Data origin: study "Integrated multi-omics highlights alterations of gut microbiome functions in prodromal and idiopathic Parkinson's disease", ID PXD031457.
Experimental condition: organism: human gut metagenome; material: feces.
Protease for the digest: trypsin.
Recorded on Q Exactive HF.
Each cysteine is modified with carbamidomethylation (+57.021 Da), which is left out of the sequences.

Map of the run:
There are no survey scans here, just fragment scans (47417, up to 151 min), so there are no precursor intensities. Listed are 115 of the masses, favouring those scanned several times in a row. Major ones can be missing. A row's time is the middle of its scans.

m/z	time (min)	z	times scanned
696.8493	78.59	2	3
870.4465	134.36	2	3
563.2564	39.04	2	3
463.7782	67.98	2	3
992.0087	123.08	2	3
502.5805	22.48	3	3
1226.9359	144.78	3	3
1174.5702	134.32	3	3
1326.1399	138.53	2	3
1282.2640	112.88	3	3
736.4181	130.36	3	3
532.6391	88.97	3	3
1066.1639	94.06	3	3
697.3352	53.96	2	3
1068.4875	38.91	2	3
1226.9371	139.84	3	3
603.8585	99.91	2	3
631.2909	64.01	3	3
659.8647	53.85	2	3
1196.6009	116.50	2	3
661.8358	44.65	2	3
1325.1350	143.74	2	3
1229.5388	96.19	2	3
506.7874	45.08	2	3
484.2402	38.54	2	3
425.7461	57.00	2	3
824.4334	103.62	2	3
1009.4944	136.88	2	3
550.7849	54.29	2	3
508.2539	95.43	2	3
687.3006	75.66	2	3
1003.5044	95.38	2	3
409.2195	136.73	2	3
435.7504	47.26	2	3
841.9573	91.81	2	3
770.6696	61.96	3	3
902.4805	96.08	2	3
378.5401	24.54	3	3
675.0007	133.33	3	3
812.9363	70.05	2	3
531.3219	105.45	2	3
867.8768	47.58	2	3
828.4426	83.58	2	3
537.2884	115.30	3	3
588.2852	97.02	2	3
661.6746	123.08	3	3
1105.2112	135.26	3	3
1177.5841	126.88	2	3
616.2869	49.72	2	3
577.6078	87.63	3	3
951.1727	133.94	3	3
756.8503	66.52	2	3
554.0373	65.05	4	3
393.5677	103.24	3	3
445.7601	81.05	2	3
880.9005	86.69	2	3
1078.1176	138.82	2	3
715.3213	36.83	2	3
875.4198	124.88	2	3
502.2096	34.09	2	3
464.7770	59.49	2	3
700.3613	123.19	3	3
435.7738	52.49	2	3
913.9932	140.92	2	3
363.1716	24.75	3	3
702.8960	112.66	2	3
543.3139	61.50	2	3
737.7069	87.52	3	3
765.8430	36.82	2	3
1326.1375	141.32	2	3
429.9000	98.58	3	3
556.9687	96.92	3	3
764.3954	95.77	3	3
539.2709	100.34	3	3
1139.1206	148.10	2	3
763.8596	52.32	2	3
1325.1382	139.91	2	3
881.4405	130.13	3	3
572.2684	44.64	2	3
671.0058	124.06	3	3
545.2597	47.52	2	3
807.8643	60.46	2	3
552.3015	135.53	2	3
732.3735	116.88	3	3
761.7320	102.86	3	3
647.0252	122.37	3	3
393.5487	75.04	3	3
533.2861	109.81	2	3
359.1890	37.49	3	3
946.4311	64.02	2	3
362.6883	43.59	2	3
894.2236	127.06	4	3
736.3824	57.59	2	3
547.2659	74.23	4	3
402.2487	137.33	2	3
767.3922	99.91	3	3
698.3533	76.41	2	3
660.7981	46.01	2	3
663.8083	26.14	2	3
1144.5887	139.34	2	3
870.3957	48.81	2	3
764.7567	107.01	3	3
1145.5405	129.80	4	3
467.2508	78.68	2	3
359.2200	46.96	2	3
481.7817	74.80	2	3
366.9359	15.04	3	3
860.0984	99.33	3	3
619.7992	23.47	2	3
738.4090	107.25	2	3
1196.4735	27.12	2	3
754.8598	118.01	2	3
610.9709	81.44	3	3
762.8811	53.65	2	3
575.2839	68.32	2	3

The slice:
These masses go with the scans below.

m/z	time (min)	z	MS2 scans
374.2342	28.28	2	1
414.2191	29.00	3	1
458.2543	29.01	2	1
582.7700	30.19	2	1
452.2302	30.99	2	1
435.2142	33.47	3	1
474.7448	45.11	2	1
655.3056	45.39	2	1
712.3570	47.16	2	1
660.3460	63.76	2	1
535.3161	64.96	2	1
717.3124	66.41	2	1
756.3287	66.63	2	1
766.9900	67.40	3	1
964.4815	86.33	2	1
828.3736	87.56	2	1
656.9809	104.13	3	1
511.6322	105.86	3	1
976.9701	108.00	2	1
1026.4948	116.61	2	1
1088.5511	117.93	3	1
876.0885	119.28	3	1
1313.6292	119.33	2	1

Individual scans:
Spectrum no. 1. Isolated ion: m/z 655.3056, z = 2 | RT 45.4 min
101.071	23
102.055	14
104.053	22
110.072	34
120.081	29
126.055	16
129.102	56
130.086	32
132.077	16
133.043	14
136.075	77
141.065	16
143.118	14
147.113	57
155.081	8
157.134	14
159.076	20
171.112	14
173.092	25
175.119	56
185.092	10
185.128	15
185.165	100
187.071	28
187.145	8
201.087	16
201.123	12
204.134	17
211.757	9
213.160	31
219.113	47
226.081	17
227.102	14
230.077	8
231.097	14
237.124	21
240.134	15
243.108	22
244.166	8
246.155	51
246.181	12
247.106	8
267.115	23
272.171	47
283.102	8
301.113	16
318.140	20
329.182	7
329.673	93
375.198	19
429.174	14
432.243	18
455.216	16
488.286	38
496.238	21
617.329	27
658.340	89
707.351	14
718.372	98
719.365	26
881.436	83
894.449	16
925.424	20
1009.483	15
Fragment assignments:
175.12 → y(1)
246.16 → y(2)
375.20 → y(3)
488.29 → y(4)
617.33 → y(5)
718.37 → y(6)
881.44 → y(7)
1009.48 → y(8)
187.07 → b(2)
301.11 → b(3)
429.17 → b(4)
496.24 → y(8)-18^2
283.10 → b(3)-18
159.08 → a(2)
101.07 → Q immonium
102.06 → E immonium
136.08 → Y immonium
Top hit: ADNQYTELEAR, probability 99%

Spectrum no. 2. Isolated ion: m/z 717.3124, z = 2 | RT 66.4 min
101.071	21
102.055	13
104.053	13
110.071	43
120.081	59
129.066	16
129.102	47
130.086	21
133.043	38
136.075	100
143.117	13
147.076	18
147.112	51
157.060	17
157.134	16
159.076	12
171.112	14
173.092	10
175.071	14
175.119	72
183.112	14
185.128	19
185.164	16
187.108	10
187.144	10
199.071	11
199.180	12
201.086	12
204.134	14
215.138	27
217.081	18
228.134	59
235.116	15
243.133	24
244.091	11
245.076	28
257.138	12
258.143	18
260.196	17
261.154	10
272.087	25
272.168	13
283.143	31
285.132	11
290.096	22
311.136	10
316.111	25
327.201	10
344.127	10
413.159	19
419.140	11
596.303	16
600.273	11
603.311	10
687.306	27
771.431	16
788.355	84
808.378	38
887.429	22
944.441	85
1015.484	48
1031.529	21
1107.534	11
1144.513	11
Fragment assignments:
175.12 → y(1)
600.27 → y(4)
687.31 → y(5)
788.36 → y(6)
887.43 → y(7)
944.44 → y(8)
1015.48 → y(9)
1144.51 → y(10)
175.07 → b(2)
290.10 → b(3)
419.14 → b(4)
157.06 → b(2)-18
272.09 → b(3)-18
147.08 → a(2)
101.07 → int AG-28
129.07 → int AG
173.09 → int EA-28
201.09 → int EA
217.08 → int DE-28
228.13 → int AGV
245.08 → int DE
258.14 → int GVT
283.14 → int YF-28
311.14 → int YF
316.11 → int DEA
102.06 → E immonium
120.08 → F immonium
136.08 → Y immonium
Top hit: SSDEAGVTSYFDR, probability 99%

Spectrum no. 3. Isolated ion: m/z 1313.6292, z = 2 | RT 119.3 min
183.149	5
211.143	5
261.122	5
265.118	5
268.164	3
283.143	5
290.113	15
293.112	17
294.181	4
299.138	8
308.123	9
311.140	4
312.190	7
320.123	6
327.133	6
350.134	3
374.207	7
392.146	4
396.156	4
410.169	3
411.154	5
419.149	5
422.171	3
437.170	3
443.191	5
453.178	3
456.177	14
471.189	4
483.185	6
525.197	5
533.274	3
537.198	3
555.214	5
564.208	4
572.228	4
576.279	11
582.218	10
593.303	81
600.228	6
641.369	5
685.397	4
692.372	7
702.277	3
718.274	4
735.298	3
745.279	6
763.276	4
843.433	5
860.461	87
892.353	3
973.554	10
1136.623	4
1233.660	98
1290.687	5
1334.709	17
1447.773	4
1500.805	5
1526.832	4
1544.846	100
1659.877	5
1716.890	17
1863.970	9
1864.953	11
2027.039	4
Fragment assignments:
593.30 → y(5)
692.37 → y(6)
860.46 → y(8)
973.55 → y(9)
1136.62 → y(10)
1233.66 → y(11)
1334.71 → y(12)
1447.77 → y(13)
1544.85 → y(14)
1659.88 → y(15)
1716.89 → y(16)
1863.97 → y(17)
2027.04 → y(18)
308.12 → b(3)
471.19 → b(4)
600.23 → b(5)
576.28 → y(5)-17
843.43 → y(8)-17
1526.83 → y(14)-18
290.11 → b(3)-18
453.18 → b(4)-18
582.22 → b(5)-18
745.28 → b(6)-18
892.35 → b(7)-18
443.19 → a(4)
183.15 → int PL-28
211.14 → int PL
261.12 → int PY
265.12 → int YE-28
268.16 → int PAV
283.14 → int YF-28
293.11 → int YE
294.18 → int PLT-18
299.14 → int YY-28
311.14 → int YF
312.19 → int PLT
320.12 → int FGD
327.13 → int YY
374.21 → int PYL
456.18 → int YYE
483.19 → int YFGD
641.37 → int PYLPAV
Top hit: GSYYEYFGDPLTPYLPAVPSSFR, probability 99%

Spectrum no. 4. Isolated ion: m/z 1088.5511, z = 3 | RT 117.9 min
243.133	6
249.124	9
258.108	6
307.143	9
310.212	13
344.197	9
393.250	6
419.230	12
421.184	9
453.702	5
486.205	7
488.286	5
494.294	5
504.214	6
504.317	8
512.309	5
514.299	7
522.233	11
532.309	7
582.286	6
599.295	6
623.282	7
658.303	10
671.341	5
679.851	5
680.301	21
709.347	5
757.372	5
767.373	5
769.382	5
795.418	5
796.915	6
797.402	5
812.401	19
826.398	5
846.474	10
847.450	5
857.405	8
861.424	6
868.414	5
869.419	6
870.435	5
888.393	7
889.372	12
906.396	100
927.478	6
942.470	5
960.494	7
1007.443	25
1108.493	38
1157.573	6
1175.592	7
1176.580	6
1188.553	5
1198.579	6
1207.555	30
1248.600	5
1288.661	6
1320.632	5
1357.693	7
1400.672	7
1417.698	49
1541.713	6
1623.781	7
Fragment assignments:
307.14 → y(2)
421.18 → y(3)
522.23 → y(4)
623.28 → y(5)
680.30 → y(6)
906.40 → y(8)
453.70 → y(8)^2
1007.44 → y(9)
1108.49 → y(10)
1207.56 → y(11)
1320.63 → y(12)
1417.70 → y(13)
709.35 → y(13)^2
249.12 → b(2)
419.23 → b(4)
532.31 → b(5)
861.42 → b(8)
960.49 → b(9)
1175.59 → b(11)
1288.66 → b(12)
504.21 → y(4)-18
888.39 → y(8)-18
889.37 → y(8)-17
1400.67 → y(13)-17
344.20 → b(3)-18
514.30 → b(5)-18
1157.57 → b(11)-18
1357.69 → b(13)-18
504.32 → a(5)
243.13 → int LE
310.21 → int PIV
512.31 → int PIVTT
Top hit: FTIGIVDDVTNLSLETGAPIVTTPEGTTNCK, probability 99%

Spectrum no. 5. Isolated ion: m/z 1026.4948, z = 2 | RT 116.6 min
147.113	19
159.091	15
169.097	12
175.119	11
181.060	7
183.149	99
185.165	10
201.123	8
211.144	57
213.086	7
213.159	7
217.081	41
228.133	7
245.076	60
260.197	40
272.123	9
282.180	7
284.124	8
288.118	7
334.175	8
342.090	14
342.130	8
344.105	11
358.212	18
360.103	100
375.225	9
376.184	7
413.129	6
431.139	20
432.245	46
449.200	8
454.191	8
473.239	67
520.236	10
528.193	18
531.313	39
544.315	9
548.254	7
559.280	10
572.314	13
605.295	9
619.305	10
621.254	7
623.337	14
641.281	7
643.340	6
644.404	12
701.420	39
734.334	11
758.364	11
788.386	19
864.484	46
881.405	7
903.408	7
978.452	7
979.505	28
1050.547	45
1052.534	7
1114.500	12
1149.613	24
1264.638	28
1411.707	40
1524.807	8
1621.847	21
Fragment assignments:
147.11 → y(1)
260.20 → y(2)
375.23 → y(3)
432.25 → y(4)
531.31 → y(5)
701.42 → y(7)
864.48 → y(8)
979.51 → y(9)
1050.55 → y(10)
1149.61 → y(11)
1264.64 → y(12)
1411.71 → y(13)
1524.81 → y(14)
1621.85 → y(15)
245.08 → b(2)
360.10 → b(3)
431.14 → b(4)
528.19 → b(5)
641.28 → b(6)
342.09 → b(3)-18
413.13 → b(4)-18
217.08 → a(2)
169.10 → int AP
183.15 → int PI-28
185.17 → int LV-28
211.14 → int PI
213.16 → int LV
272.12 → int VGD
282.18 → int API
284.12 → int DAP
334.18 → int YGL
358.21 → int PIF
376.18 → int IFD
449.20 → int VADY
473.24 → int PIFD
643.34 → int PIFDVA
Top hit: DEDAPIFDVADYGLVGDLK, probability 99%

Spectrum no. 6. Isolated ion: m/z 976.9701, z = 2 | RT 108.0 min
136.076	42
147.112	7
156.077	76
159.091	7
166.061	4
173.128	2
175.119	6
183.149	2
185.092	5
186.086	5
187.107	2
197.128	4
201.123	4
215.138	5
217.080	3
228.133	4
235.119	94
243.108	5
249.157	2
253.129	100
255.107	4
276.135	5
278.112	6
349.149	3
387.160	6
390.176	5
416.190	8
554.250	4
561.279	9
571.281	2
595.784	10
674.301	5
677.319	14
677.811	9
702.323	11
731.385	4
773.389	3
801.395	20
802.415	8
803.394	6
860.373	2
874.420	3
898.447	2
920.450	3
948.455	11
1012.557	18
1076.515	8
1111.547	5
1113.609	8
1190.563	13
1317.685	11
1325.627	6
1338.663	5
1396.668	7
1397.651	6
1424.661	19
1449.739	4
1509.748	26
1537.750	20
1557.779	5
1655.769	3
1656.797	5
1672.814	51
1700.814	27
Fragment assignments:
156.08 → y(1)
253.13 → y(2)
416.19 → y(3)
387.16 → b(3)
571.28 → b(5)
702.32 → b(6)
801.40 → b(7)
948.46 → b(8)
1076.52 → b(9)
1190.56 → b(10)
595.78 → b(10)^2
677.32 → b(11)^2
1424.66 → b(12)
1537.75 → b(13)
1700.81 → b(14)
235.12 → y(2)-18
255.11 → b(2)-17
554.25 → b(5)-17
1396.67 → a(12)
1509.75 → a(13)
1672.81 → a(14)
243.11 → int QN
276.14 → int FQ
278.11 → int NY
349.15 → int NYA
390.18 → int FQN
136.08 → Y immonium
Top hit: DRDIAMVFQNYALYPH, probability 99%

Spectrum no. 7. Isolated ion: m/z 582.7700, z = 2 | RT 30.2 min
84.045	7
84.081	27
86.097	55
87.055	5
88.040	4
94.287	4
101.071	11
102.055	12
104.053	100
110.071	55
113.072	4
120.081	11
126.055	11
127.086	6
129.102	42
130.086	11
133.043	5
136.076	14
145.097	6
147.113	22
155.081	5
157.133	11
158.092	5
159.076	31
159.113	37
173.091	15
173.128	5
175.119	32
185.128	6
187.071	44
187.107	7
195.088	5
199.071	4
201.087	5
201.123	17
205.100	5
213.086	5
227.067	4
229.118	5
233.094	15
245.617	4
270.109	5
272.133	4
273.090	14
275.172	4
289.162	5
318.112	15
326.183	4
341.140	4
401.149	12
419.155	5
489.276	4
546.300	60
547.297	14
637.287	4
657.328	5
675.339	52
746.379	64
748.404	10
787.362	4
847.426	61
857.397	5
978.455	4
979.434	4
Fragment assignments:
175.12 → y(1)
289.16 → y(2)
489.28 → y(4)
546.30 → y(5)
675.34 → y(6)
746.38 → y(7)
847.43 → y(8)
978.46 → y(9)
187.07 → b(2)
318.11 → b(3)
419.16 → b(4)
158.09 → y(1)-17
272.13 → y(2)-17
657.33 → y(6)-18
401.15 → b(4)-18
88.04 → a(1)
159.08 → a(2)
145.10 → int TA-28
155.08 → int TA-18
173.09 → int TA
173.13 → int TV-28
201.09 → int AE
201.12 → int TV
205.10 → int MT-28
233.09 → int MT
84.05 → E-18 immonium
87.06 → N immonium
102.06 → E immonium
104.05 → M immonium
Top hit: DAMTAEGTVNR, probability 99%

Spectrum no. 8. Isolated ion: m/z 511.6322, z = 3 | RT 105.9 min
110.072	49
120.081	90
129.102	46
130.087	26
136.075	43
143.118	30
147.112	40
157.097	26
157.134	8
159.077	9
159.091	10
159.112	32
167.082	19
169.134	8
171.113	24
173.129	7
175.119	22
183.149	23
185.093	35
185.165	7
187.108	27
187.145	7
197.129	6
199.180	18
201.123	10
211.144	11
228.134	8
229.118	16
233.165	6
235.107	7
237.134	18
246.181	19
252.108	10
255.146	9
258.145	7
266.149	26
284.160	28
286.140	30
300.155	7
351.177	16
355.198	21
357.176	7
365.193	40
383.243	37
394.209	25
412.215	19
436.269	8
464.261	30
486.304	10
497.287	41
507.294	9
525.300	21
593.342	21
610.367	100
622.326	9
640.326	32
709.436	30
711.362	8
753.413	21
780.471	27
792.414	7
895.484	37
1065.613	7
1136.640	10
Fragment assignments:
147.11 → y(1)
246.18 → y(2)
383.24 → y(3)
497.29 → y(4)
610.37 → y(5)
709.44 → y(6)
780.47 → y(7)
895.48 → y(8)
1065.61 → y(10)
1136.64 → y(11)
211.14 → b(2)
525.30 → b(6)
753.41 → b(8)
129.10 → y(1)-18
130.09 → y(1)-17
593.34 → y(5)-17
507.29 → b(6)-18
183.15 → a(2)
228.13 → int VAG
258.15 → int SVA
266.15 → int PSV-18
284.16 → int PSV
286.14 → int GID
300.16 → int IDA
351.18 → int NHV
355.20 → int PSVA
357.18 → int AGID
365.19 → int LNH
412.22 → int PSVAG
464.26 → int VLNH
110.07 → H immonium
Top hit: IPSVAGIDAVLNHVK, probability 99%

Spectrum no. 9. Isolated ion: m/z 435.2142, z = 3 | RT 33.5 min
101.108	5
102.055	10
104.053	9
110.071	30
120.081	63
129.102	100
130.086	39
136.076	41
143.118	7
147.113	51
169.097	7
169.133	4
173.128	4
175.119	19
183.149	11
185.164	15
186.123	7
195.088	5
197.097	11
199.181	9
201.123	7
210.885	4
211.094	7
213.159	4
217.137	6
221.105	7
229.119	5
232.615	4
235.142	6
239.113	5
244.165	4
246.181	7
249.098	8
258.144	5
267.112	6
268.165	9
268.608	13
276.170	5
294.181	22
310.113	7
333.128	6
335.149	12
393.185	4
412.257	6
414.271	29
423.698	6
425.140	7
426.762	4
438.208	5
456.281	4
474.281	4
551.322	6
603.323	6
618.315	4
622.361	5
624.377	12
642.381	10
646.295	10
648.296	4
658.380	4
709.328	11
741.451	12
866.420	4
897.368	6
Fragment assignments:
147.11 → y(1)
294.18 → y(2)
551.32 → y(5)
622.36 → y(6)
866.42 → y(8)
438.21 → b(4)
897.37 → b(9)
129.10 → y(1)-18
130.09 → y(1)-17
276.17 → y(2)-18
211.09 → b(4)-17^2
268.61 → b(5)-17^2
333.13 → b(6)-17^2
101.11 → a(1)
258.14 → int SGI
310.11 → int DGH
425.14 → int DGHD
102.06 → E immonium
110.07 → H immonium
120.08 → F immonium
Top hit: KDGHDEASGIFK, probability 99%

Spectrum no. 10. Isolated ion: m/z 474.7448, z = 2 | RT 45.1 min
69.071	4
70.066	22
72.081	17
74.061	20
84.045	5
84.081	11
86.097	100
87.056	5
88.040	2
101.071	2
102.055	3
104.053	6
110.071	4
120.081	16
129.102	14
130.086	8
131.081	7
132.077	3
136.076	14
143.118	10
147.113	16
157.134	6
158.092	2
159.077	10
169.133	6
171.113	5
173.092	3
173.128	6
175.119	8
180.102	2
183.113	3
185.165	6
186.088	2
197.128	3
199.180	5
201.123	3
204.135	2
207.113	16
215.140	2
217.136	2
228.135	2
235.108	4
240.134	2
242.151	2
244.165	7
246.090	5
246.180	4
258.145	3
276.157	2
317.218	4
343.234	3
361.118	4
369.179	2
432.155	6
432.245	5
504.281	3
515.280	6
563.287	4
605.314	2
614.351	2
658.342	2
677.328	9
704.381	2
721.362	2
Fragment assignments:
147.11 → y(1)
246.18 → y(2)
317.22 → y(3)
432.25 → y(4)
563.29 → y(5)
677.33 → y(6)
159.08 → b(2)
129.10 → y(1)-18
130.09 → y(1)-17
369.18 → b(4)-17
74.06 → a(1)
131.08 → a(2)
244.17 → a(3)
143.12 → int GI-28
171.11 → int GI
228.14 → int IN
246.09 → int NM
361.12 → int NMD
432.16 → int NMDA
72.08 → V immonium
84.08 → K-17 immonium
86.10 → L/I immonium
87.06 → N immonium
88.04 → D immonium
104.05 → M immonium
Top hit: TGINMDAVK, probability 99%

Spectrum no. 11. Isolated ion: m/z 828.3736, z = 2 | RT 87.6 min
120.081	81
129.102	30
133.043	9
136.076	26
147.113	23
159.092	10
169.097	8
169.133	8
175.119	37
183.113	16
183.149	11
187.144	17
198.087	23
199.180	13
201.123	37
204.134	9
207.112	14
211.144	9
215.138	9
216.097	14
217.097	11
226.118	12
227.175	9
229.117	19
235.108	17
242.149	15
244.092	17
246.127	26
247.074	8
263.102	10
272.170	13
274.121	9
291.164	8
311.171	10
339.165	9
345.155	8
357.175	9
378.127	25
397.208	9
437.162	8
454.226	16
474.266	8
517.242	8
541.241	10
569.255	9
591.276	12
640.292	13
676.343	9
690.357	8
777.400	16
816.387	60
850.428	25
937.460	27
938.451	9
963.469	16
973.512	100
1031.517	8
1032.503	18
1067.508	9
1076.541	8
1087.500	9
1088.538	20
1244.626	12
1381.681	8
Fragment assignments:
175.12 → y(1)
474.27 → y(4)
676.34 → y(6)
973.51 → y(9)
1088.54 → y(10)
235.11 → b(2)
437.16 → b(4)
217.10 → b(2)-18
207.11 → a(2)
274.12 → int AMA
120.08 → F immonium
Top hit: FSSDMDPVTAMAIDR, probability 99%

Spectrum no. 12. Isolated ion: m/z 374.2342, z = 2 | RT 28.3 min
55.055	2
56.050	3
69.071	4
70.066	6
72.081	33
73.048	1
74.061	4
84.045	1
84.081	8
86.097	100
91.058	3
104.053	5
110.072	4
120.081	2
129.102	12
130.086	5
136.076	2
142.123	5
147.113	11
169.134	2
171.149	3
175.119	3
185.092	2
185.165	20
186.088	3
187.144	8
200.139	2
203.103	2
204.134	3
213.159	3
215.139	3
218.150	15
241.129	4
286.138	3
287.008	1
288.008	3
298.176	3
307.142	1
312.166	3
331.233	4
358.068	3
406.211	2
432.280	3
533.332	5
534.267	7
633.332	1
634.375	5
Fragment assignments:
147.11 → y(1)
218.15 → y(2)
331.23 → y(3)
432.28 → y(4)
533.33 → y(5)
634.38 → y(6)
215.14 → b(2)
129.10 → y(1)-18
130.09 → y(1)-17
200.14 → y(2)-18
298.18 → b(3)-18
187.14 → a(2)
185.09 → int TT-18
203.10 → int TT
74.06 → T immonium
84.08 → K-17 immonium
86.10 → L/I immonium
Top hit: ITTTLAK, probability 99%

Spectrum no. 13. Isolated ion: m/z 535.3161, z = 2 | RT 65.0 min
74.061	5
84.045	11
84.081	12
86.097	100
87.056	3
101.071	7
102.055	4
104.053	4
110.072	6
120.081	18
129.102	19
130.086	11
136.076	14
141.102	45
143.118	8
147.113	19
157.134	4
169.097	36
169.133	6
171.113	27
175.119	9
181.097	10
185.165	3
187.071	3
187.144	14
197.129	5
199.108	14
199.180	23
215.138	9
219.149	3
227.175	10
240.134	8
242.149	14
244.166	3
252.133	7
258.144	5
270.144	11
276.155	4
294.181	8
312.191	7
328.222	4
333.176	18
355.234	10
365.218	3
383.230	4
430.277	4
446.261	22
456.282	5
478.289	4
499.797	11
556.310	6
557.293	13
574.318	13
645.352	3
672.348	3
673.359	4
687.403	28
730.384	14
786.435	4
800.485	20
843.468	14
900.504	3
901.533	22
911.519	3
Fragment assignments:
147.11 → y(1)
276.16 → y(2)
333.18 → y(3)
446.26 → y(4)
574.32 → y(5)
687.40 → y(6)
800.49 → y(7)
901.53 → y(8)
499.80 → y(9)^2
169.10 → b(2)
270.14 → b(3)
383.23 → b(4)
129.10 → y(1)-18
130.09 → y(1)-17
258.14 → y(2)-18
556.31 → y(5)-18
557.29 → y(5)-17
252.13 → b(3)-18
365.22 → b(4)-18
141.10 → a(2)
242.15 → a(3)
355.23 → a(4)
143.12 → int IG-28
171.11 → int IG
181.10 → int PT-18
187.07 → int GE
187.14 → int TL-28
197.13 → int TL-18
199.11 → int PT
199.18 → int LI-28
215.14 → int TL
227.18 → int LI
294.18 → int PTL-18
312.19 → int PTL
328.22 → int TLI
456.28 → int TLIQ
74.06 → T immonium
84.05 → E-18 immonium
84.08 → K-17 immonium
86.10 → L/I immonium
101.07 → Q immonium
102.06 → E immonium
Top hit: APTLIQIGEK, probability 99%

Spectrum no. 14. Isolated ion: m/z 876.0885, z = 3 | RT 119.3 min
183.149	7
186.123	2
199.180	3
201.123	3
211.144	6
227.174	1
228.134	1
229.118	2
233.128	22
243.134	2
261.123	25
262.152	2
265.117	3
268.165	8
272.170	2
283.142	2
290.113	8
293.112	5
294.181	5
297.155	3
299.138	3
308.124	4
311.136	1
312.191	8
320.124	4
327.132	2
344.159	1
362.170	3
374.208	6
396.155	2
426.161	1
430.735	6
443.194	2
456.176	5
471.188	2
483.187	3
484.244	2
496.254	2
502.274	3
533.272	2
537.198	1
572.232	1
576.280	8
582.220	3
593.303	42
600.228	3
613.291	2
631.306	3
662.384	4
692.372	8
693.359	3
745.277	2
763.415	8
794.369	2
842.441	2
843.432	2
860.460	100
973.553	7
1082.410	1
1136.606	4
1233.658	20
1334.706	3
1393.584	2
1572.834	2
Same neutral mass as scan 3, at another charge and at about the same time. Recurring here: that scan's b(5), y(5), y(6), y(8), y(9), y(10), y(11) and y(12).
Fragment assignments:
496.25 → y(4)
593.30 → y(5)
297.16 → y(5)^2
692.37 → y(6)
763.42 → y(7)
860.46 → y(8)
430.74 → y(8)^2
973.55 → y(9)
1136.61 → y(10)
1233.66 → y(11)
1334.71 → y(12)
308.12 → b(3)
471.19 → b(4)
600.23 → b(5)
1082.41 → b(9)
1393.58 → b(12)
576.28 → y(5)-17
842.44 → y(8)-18
843.43 → y(8)-17
290.11 → b(3)-18
582.22 → b(5)-18
745.28 → b(6)-18
443.19 → a(4)
572.23 → a(5)
183.15 → int PL-28
211.14 → int PL
233.13 → int PY-28
261.12 → int PY
265.12 → int YE-28
268.17 → int PAV
283.14 → int YF-28
293.11 → int YE
294.18 → int PLT-18
299.14 → int YY-28
311.14 → int YF
312.19 → int PLT
320.12 → int FGD
327.13 → int YY
344.16 → int TPY-18
362.17 → int TPY
374.21 → int PYL
456.18 → int YYE
483.19 → int YFGD
Top hit: GSYYEYFGDPLTPYLPAVPSSFR, probability 99%

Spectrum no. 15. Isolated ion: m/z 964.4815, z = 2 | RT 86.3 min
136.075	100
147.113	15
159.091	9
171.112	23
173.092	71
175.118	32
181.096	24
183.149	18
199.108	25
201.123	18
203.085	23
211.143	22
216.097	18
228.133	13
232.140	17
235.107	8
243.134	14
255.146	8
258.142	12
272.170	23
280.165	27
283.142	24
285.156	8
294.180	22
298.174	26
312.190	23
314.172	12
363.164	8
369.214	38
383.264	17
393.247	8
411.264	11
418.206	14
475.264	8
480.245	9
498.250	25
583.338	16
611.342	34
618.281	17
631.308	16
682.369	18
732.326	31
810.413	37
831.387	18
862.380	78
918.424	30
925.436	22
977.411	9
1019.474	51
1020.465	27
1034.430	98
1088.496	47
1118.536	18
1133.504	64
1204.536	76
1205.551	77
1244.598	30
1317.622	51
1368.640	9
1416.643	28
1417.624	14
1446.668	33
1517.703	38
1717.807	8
Fragment assignments:
175.12 → y(1)
272.17 → y(2)
631.31 → y(6)
862.38 → y(8)
977.41 → y(9)
1034.43 → y(10)
1133.50 → y(11)
1204.54 → y(12)
1317.62 → y(13)
1446.67 → y(14)
1517.70 → y(15)
1717.81 → y(17)
211.14 → b(2)
312.19 → b(3)
411.26 → b(4)
611.34 → b(6)
255.15 → y(2)-17
294.18 → b(3)-18
393.25 → b(4)-18
183.15 → a(2)
383.26 → a(4)
228.13 → int AVG
280.17 → int PTV-18
298.17 → int PTV
314.17 → int AEL
369.21 → int PTVA
Top hit: LPTVAELAVGDACTGSNPR, probability 99%

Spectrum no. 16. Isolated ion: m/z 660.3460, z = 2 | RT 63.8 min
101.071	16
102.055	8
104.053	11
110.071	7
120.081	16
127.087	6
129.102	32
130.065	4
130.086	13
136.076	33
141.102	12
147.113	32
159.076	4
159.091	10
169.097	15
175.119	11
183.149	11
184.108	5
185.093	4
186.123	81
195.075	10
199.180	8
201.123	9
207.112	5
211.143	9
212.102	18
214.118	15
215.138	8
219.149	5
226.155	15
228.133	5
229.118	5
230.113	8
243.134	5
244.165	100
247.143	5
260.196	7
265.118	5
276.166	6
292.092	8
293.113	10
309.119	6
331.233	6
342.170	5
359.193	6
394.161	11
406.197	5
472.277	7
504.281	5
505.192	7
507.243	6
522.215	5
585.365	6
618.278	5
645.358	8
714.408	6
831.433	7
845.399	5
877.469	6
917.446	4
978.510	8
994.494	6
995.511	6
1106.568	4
Fragment assignments:
147.11 → y(1)
244.17 → y(2)
359.19 → y(3)
472.28 → y(4)
585.37 → y(5)
714.41 → y(6)
877.47 → y(7)
978.51 → y(8)
1106.57 → y(9)
214.12 → b(2)
129.10 → y(1)-18
130.09 → y(1)-17
226.16 → y(2)-18
342.17 → y(3)-17
186.12 → a(2)
201.12 → int ID-28
212.10 → int QT-18
215.14 → int EI-28
228.13 → int VQ
229.12 → int ID
230.11 → int QT
243.13 → int EI
265.12 → int TY
293.11 → int YE
394.16 → int TYE
406.20 → int YEI
507.24 → int TYEI
101.07 → Q immonium
102.06 → E immonium
136.08 → Y immonium
Top hit: NVQTYEIIDPK, probability 99%

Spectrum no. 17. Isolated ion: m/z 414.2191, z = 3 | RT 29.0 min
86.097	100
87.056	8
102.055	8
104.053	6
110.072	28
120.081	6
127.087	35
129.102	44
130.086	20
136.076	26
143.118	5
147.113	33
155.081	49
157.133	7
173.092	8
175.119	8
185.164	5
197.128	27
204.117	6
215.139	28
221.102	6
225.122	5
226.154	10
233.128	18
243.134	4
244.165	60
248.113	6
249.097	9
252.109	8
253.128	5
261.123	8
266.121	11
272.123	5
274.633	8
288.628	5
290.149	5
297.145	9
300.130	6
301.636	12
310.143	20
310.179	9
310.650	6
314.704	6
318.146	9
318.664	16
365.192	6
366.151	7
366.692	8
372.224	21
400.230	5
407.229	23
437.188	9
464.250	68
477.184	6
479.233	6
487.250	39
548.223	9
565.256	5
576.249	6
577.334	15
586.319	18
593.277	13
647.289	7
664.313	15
Fragment assignments:
147.11 → y(1)
310.18 → y(2)
407.23 → y(3)
204.12 → y(3)^2
464.25 → y(4)
577.33 → y(5)
365.19 → b(3)
479.23 → b(4)
593.28 → b(5)
297.15 → b(5)^2
664.31 → b(6)
129.10 → y(1)-18
130.09 → y(1)-17
576.25 → b(5)-17
288.63 → b(5)-17^2
647.29 → b(6)-17
300.13 → int NNA
318.15 → int GPY
366.15 → int HNN
437.19 → int HNNA
86.10 → L/I immonium
87.06 → N immonium
110.07 → H immonium
136.08 → Y immonium
Top hit: VQHNNAIGPYK, probability 99%

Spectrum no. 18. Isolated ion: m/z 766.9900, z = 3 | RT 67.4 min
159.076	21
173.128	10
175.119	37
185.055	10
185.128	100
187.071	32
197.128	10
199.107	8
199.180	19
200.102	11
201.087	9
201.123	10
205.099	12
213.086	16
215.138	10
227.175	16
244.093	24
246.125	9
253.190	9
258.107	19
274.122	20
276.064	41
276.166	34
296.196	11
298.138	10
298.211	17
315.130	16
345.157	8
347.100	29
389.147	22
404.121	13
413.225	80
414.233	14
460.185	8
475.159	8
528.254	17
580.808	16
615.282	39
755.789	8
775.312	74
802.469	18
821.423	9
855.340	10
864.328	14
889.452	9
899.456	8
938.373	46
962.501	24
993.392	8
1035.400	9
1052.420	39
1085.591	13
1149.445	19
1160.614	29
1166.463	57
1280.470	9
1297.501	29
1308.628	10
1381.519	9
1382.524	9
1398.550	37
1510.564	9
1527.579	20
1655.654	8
Fragment assignments:
175.12 → y(1)
276.17 → y(2)
413.23 → y(3)
528.25 → y(4)
615.28 → y(5)
775.31 → y(6)
938.37 → y(7)
1052.42 → y(8)
1166.46 → y(9)
1297.50 → y(10)
1398.55 → y(11)
1527.58 → y(12)
1655.65 → y(14)
185.13 → b(2)
298.21 → b(3)
1035.40 → y(8)-17
1149.45 → y(9)-17
1280.47 → y(10)-17
1381.52 → y(11)-17
1510.56 → y(12)-17
755.79 → y(12)-17^2
855.34 → y(15)-17^2
159.08 → int DA-28
187.07 → int DA
200.10 → int AGA
201.09 → int AE
244.09 → int DAG
246.13 → int LC-28
258.11 → int GAE
274.12 → int LC
276.06 → int CD
315.13 → int DAGA
345.16 → int ALC
347.10 → int CDA
389.15 → int LCD
404.12 → int CDAG
460.19 → int ALCD
1382.52 → y(11)-17+i
Top hit: LALCDAGAETMNNYCSDHTR, probability 99%

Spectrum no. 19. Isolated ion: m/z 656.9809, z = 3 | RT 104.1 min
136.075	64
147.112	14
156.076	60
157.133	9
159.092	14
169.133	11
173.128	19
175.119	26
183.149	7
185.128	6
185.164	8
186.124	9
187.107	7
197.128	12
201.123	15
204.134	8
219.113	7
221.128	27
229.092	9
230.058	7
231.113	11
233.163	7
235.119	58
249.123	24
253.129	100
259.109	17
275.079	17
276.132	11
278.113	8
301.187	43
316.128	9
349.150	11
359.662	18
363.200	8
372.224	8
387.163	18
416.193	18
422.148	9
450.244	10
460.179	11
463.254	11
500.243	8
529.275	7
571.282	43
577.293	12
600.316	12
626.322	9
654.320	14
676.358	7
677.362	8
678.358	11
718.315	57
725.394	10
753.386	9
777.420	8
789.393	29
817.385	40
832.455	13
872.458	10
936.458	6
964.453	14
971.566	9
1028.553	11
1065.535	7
Compared with scan 6, the neutral mass is about 16.00 Da heavier. The peaks in common include scan 6's b(3), b(5), y(1), y(2) and y(3). Moved by the same mass: scan 6's b(6) to 718.32, b(7) to 817.39, b(8) to 964.45.
Fragment assignments:
156.08 → y(1)
253.13 → y(2)
416.19 → y(3)
529.28 → y(4)
600.32 → y(5)
387.16 → b(3)
500.24 → b(4)
571.28 → b(5)
718.32 → b(6)
359.66 → b(6)^2
817.39 → b(7)
964.45 → b(8)
235.12 → y(2)-18
654.32 → b(6)-64
753.39 → b(7)-64
789.39 → a(7)
936.46 → a(8)
157.13 → int IA-28
185.13 → int IA
276.13 → int FQ
278.11 → int NY
349.15 → int NYA
136.08 → Y immonium
Top hit: DRDIAM(ox)VFQNYALYPH, probability 99%

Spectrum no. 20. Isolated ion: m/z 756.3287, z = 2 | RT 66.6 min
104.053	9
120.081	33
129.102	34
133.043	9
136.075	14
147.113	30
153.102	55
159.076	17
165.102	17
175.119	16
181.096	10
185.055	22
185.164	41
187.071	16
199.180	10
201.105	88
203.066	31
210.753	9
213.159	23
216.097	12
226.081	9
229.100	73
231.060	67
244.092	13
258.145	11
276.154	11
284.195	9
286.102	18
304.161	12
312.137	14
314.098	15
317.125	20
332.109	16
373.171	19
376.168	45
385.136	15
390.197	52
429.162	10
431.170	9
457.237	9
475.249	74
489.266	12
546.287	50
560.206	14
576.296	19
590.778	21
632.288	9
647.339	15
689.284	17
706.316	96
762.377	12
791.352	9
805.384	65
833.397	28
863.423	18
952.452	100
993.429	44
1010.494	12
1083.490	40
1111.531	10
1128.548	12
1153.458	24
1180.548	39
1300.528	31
Fragment assignments:
147.11 → y(1)
276.15 → y(2)
390.20 → y(3)
489.27 → y(4)
546.29 → y(5)
706.32 → y(6)
805.38 → y(7)
952.45 → y(8)
1083.49 → y(9)
1180.55 → y(10)
590.78 → y(10)^2
231.06 → b(2)
332.11 → b(3)
429.16 → b(4)
560.21 → b(5)
129.10 → y(1)-18
258.15 → y(2)-18
373.17 → y(3)-17
689.28 → y(6)-17
314.10 → b(3)-18
203.07 → a(2)
201.11 → int PM-28
216.10 → int NE-28
226.08 → int NE-18
229.10 → int PM
244.09 → int NE
317.13 → int VCG
376.17 → int PMF
431.17 → int CGVN
104.05 → M immonium
120.08 → F immonium
133.04 → C(cam) immonium
Top hit: DDTPMFVCGVNEK, probability 99%
Apparently also in the isolation window: DASGATFTWTPSSGK [z=2] - b(2) 187.07, y(5) 475.25, y(6) 576.30, y(7) 762.38, y(8) 863.42, y(9) 1010.49

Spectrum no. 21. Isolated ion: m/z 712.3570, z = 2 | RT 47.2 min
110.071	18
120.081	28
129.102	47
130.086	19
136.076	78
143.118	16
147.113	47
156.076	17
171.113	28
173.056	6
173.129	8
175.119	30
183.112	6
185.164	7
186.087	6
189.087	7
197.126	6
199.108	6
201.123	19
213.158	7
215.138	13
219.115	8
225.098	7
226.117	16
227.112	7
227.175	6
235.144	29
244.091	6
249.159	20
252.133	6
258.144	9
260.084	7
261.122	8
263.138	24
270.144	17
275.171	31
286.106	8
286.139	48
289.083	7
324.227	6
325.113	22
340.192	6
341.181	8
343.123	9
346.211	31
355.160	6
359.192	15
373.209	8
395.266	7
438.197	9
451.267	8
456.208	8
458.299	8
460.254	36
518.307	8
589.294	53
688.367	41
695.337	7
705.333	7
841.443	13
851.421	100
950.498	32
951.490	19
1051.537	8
Fragment assignments:
147.11 → y(1)
275.17 → y(3)
346.21 → y(4)
460.25 → y(5)
589.29 → y(6)
688.37 → y(7)
851.42 → y(8)
950.50 → y(9)
1051.54 → y(10)
171.11 → b(2)
286.14 → b(3)
129.10 → y(1)-18
130.09 → y(1)-17
201.12 → y(2)-17
355.16 → b(4)-18
456.21 → b(5)-18
143.12 → a(2)
258.14 → a(3)
173.06 → int GD
186.09 → int NA
189.09 → int ST
235.14 → int VY-28
244.09 → int EN
263.14 → int VY
136.08 → Y immonium
Top hit: LGDSTVYVENAGAK, probability 99%

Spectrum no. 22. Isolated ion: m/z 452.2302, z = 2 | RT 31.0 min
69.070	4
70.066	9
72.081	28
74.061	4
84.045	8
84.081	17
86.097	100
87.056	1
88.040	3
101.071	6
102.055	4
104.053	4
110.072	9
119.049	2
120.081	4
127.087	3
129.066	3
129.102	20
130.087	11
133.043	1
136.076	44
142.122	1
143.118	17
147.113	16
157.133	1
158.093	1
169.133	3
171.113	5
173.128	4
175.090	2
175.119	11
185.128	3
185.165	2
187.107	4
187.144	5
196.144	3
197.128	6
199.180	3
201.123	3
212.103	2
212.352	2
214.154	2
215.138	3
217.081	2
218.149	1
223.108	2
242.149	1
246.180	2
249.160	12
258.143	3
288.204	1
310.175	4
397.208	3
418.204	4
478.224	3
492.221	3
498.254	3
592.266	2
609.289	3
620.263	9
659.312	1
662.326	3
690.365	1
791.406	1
Fragment assignments: no assignments
Top hit: no reliable match

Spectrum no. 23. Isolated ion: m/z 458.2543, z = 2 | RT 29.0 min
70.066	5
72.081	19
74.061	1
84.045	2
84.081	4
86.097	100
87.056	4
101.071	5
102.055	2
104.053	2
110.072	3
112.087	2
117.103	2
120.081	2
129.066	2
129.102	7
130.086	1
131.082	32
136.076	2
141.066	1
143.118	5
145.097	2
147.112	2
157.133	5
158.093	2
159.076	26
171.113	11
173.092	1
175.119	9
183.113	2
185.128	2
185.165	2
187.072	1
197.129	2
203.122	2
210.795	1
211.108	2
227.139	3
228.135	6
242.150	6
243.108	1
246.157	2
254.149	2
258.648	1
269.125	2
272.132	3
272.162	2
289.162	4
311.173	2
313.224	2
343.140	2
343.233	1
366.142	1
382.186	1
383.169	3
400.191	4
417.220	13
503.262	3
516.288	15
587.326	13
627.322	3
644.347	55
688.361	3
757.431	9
Fragment assignments:
175.12 → y(1)
289.16 → y(2)
417.22 → y(3)
516.29 → y(4)
258.65 → y(4)^2
587.33 → y(5)
644.35 → y(6)
757.43 → y(7)
159.08 → b(2)
272.16 → b(3)
158.09 → y(1)-17
272.13 → y(2)-17
400.19 → y(3)-17
627.32 → y(6)-17
141.07 → b(2)-18
254.15 → b(3)-18
311.17 → b(4)-18
131.08 → a(2)
129.07 → int GA
143.12 → int LG-28
157.13 → int AL-28
171.11 → int LG
185.13 → int AL
228.14 → int VQ
242.15 → int ALG
243.11 → int QN
72.08 → V immonium
84.05 → Q-17 immonium
86.10 → L/I immonium
87.06 → N immonium
101.07 → Q immonium
112.09 → R-17 immonium
Top hit: SALGAVQNR, probability 99%

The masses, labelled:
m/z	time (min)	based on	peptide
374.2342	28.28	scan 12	ITTTLAK
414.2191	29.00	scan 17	VQHNNAIGPYK
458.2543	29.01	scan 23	SALGAVQNR
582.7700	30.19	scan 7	DAMTAEGTVNR
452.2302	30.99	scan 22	not assigned
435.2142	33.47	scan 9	KDGHDEASGIFK
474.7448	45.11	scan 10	TGINMDAVK
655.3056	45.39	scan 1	ADNQYTELEAR
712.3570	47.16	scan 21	LGDSTVYVENAGAK
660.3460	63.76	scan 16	NVQTYEIIDPK
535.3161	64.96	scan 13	APTLIQIGEK
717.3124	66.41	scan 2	SSDEAGVTSYFDR
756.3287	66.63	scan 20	DDTPMFVCGVNEK
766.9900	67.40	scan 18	LALCDAGAETMNNYCSDHTR
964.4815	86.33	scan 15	LPTVAELAVGDACTGSNPR
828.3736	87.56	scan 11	FSSDMDPVTAMAIDR
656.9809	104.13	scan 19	DRDIAM(ox)VFQNYALYPH
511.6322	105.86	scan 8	IPSVAGIDAVLNHVK
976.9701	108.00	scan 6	DRDIAMVFQNYALYPH
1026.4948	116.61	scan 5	DEDAPIFDVADYGLVGDLK
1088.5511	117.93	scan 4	FTIGIVDDVTNLSLETGAPIVTTPEGTTNCK
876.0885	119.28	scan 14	GSYYEYFGDPLTPYLPAVPSSFR
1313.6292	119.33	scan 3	GSYYEYFGDPLTPYLPAVPSSFR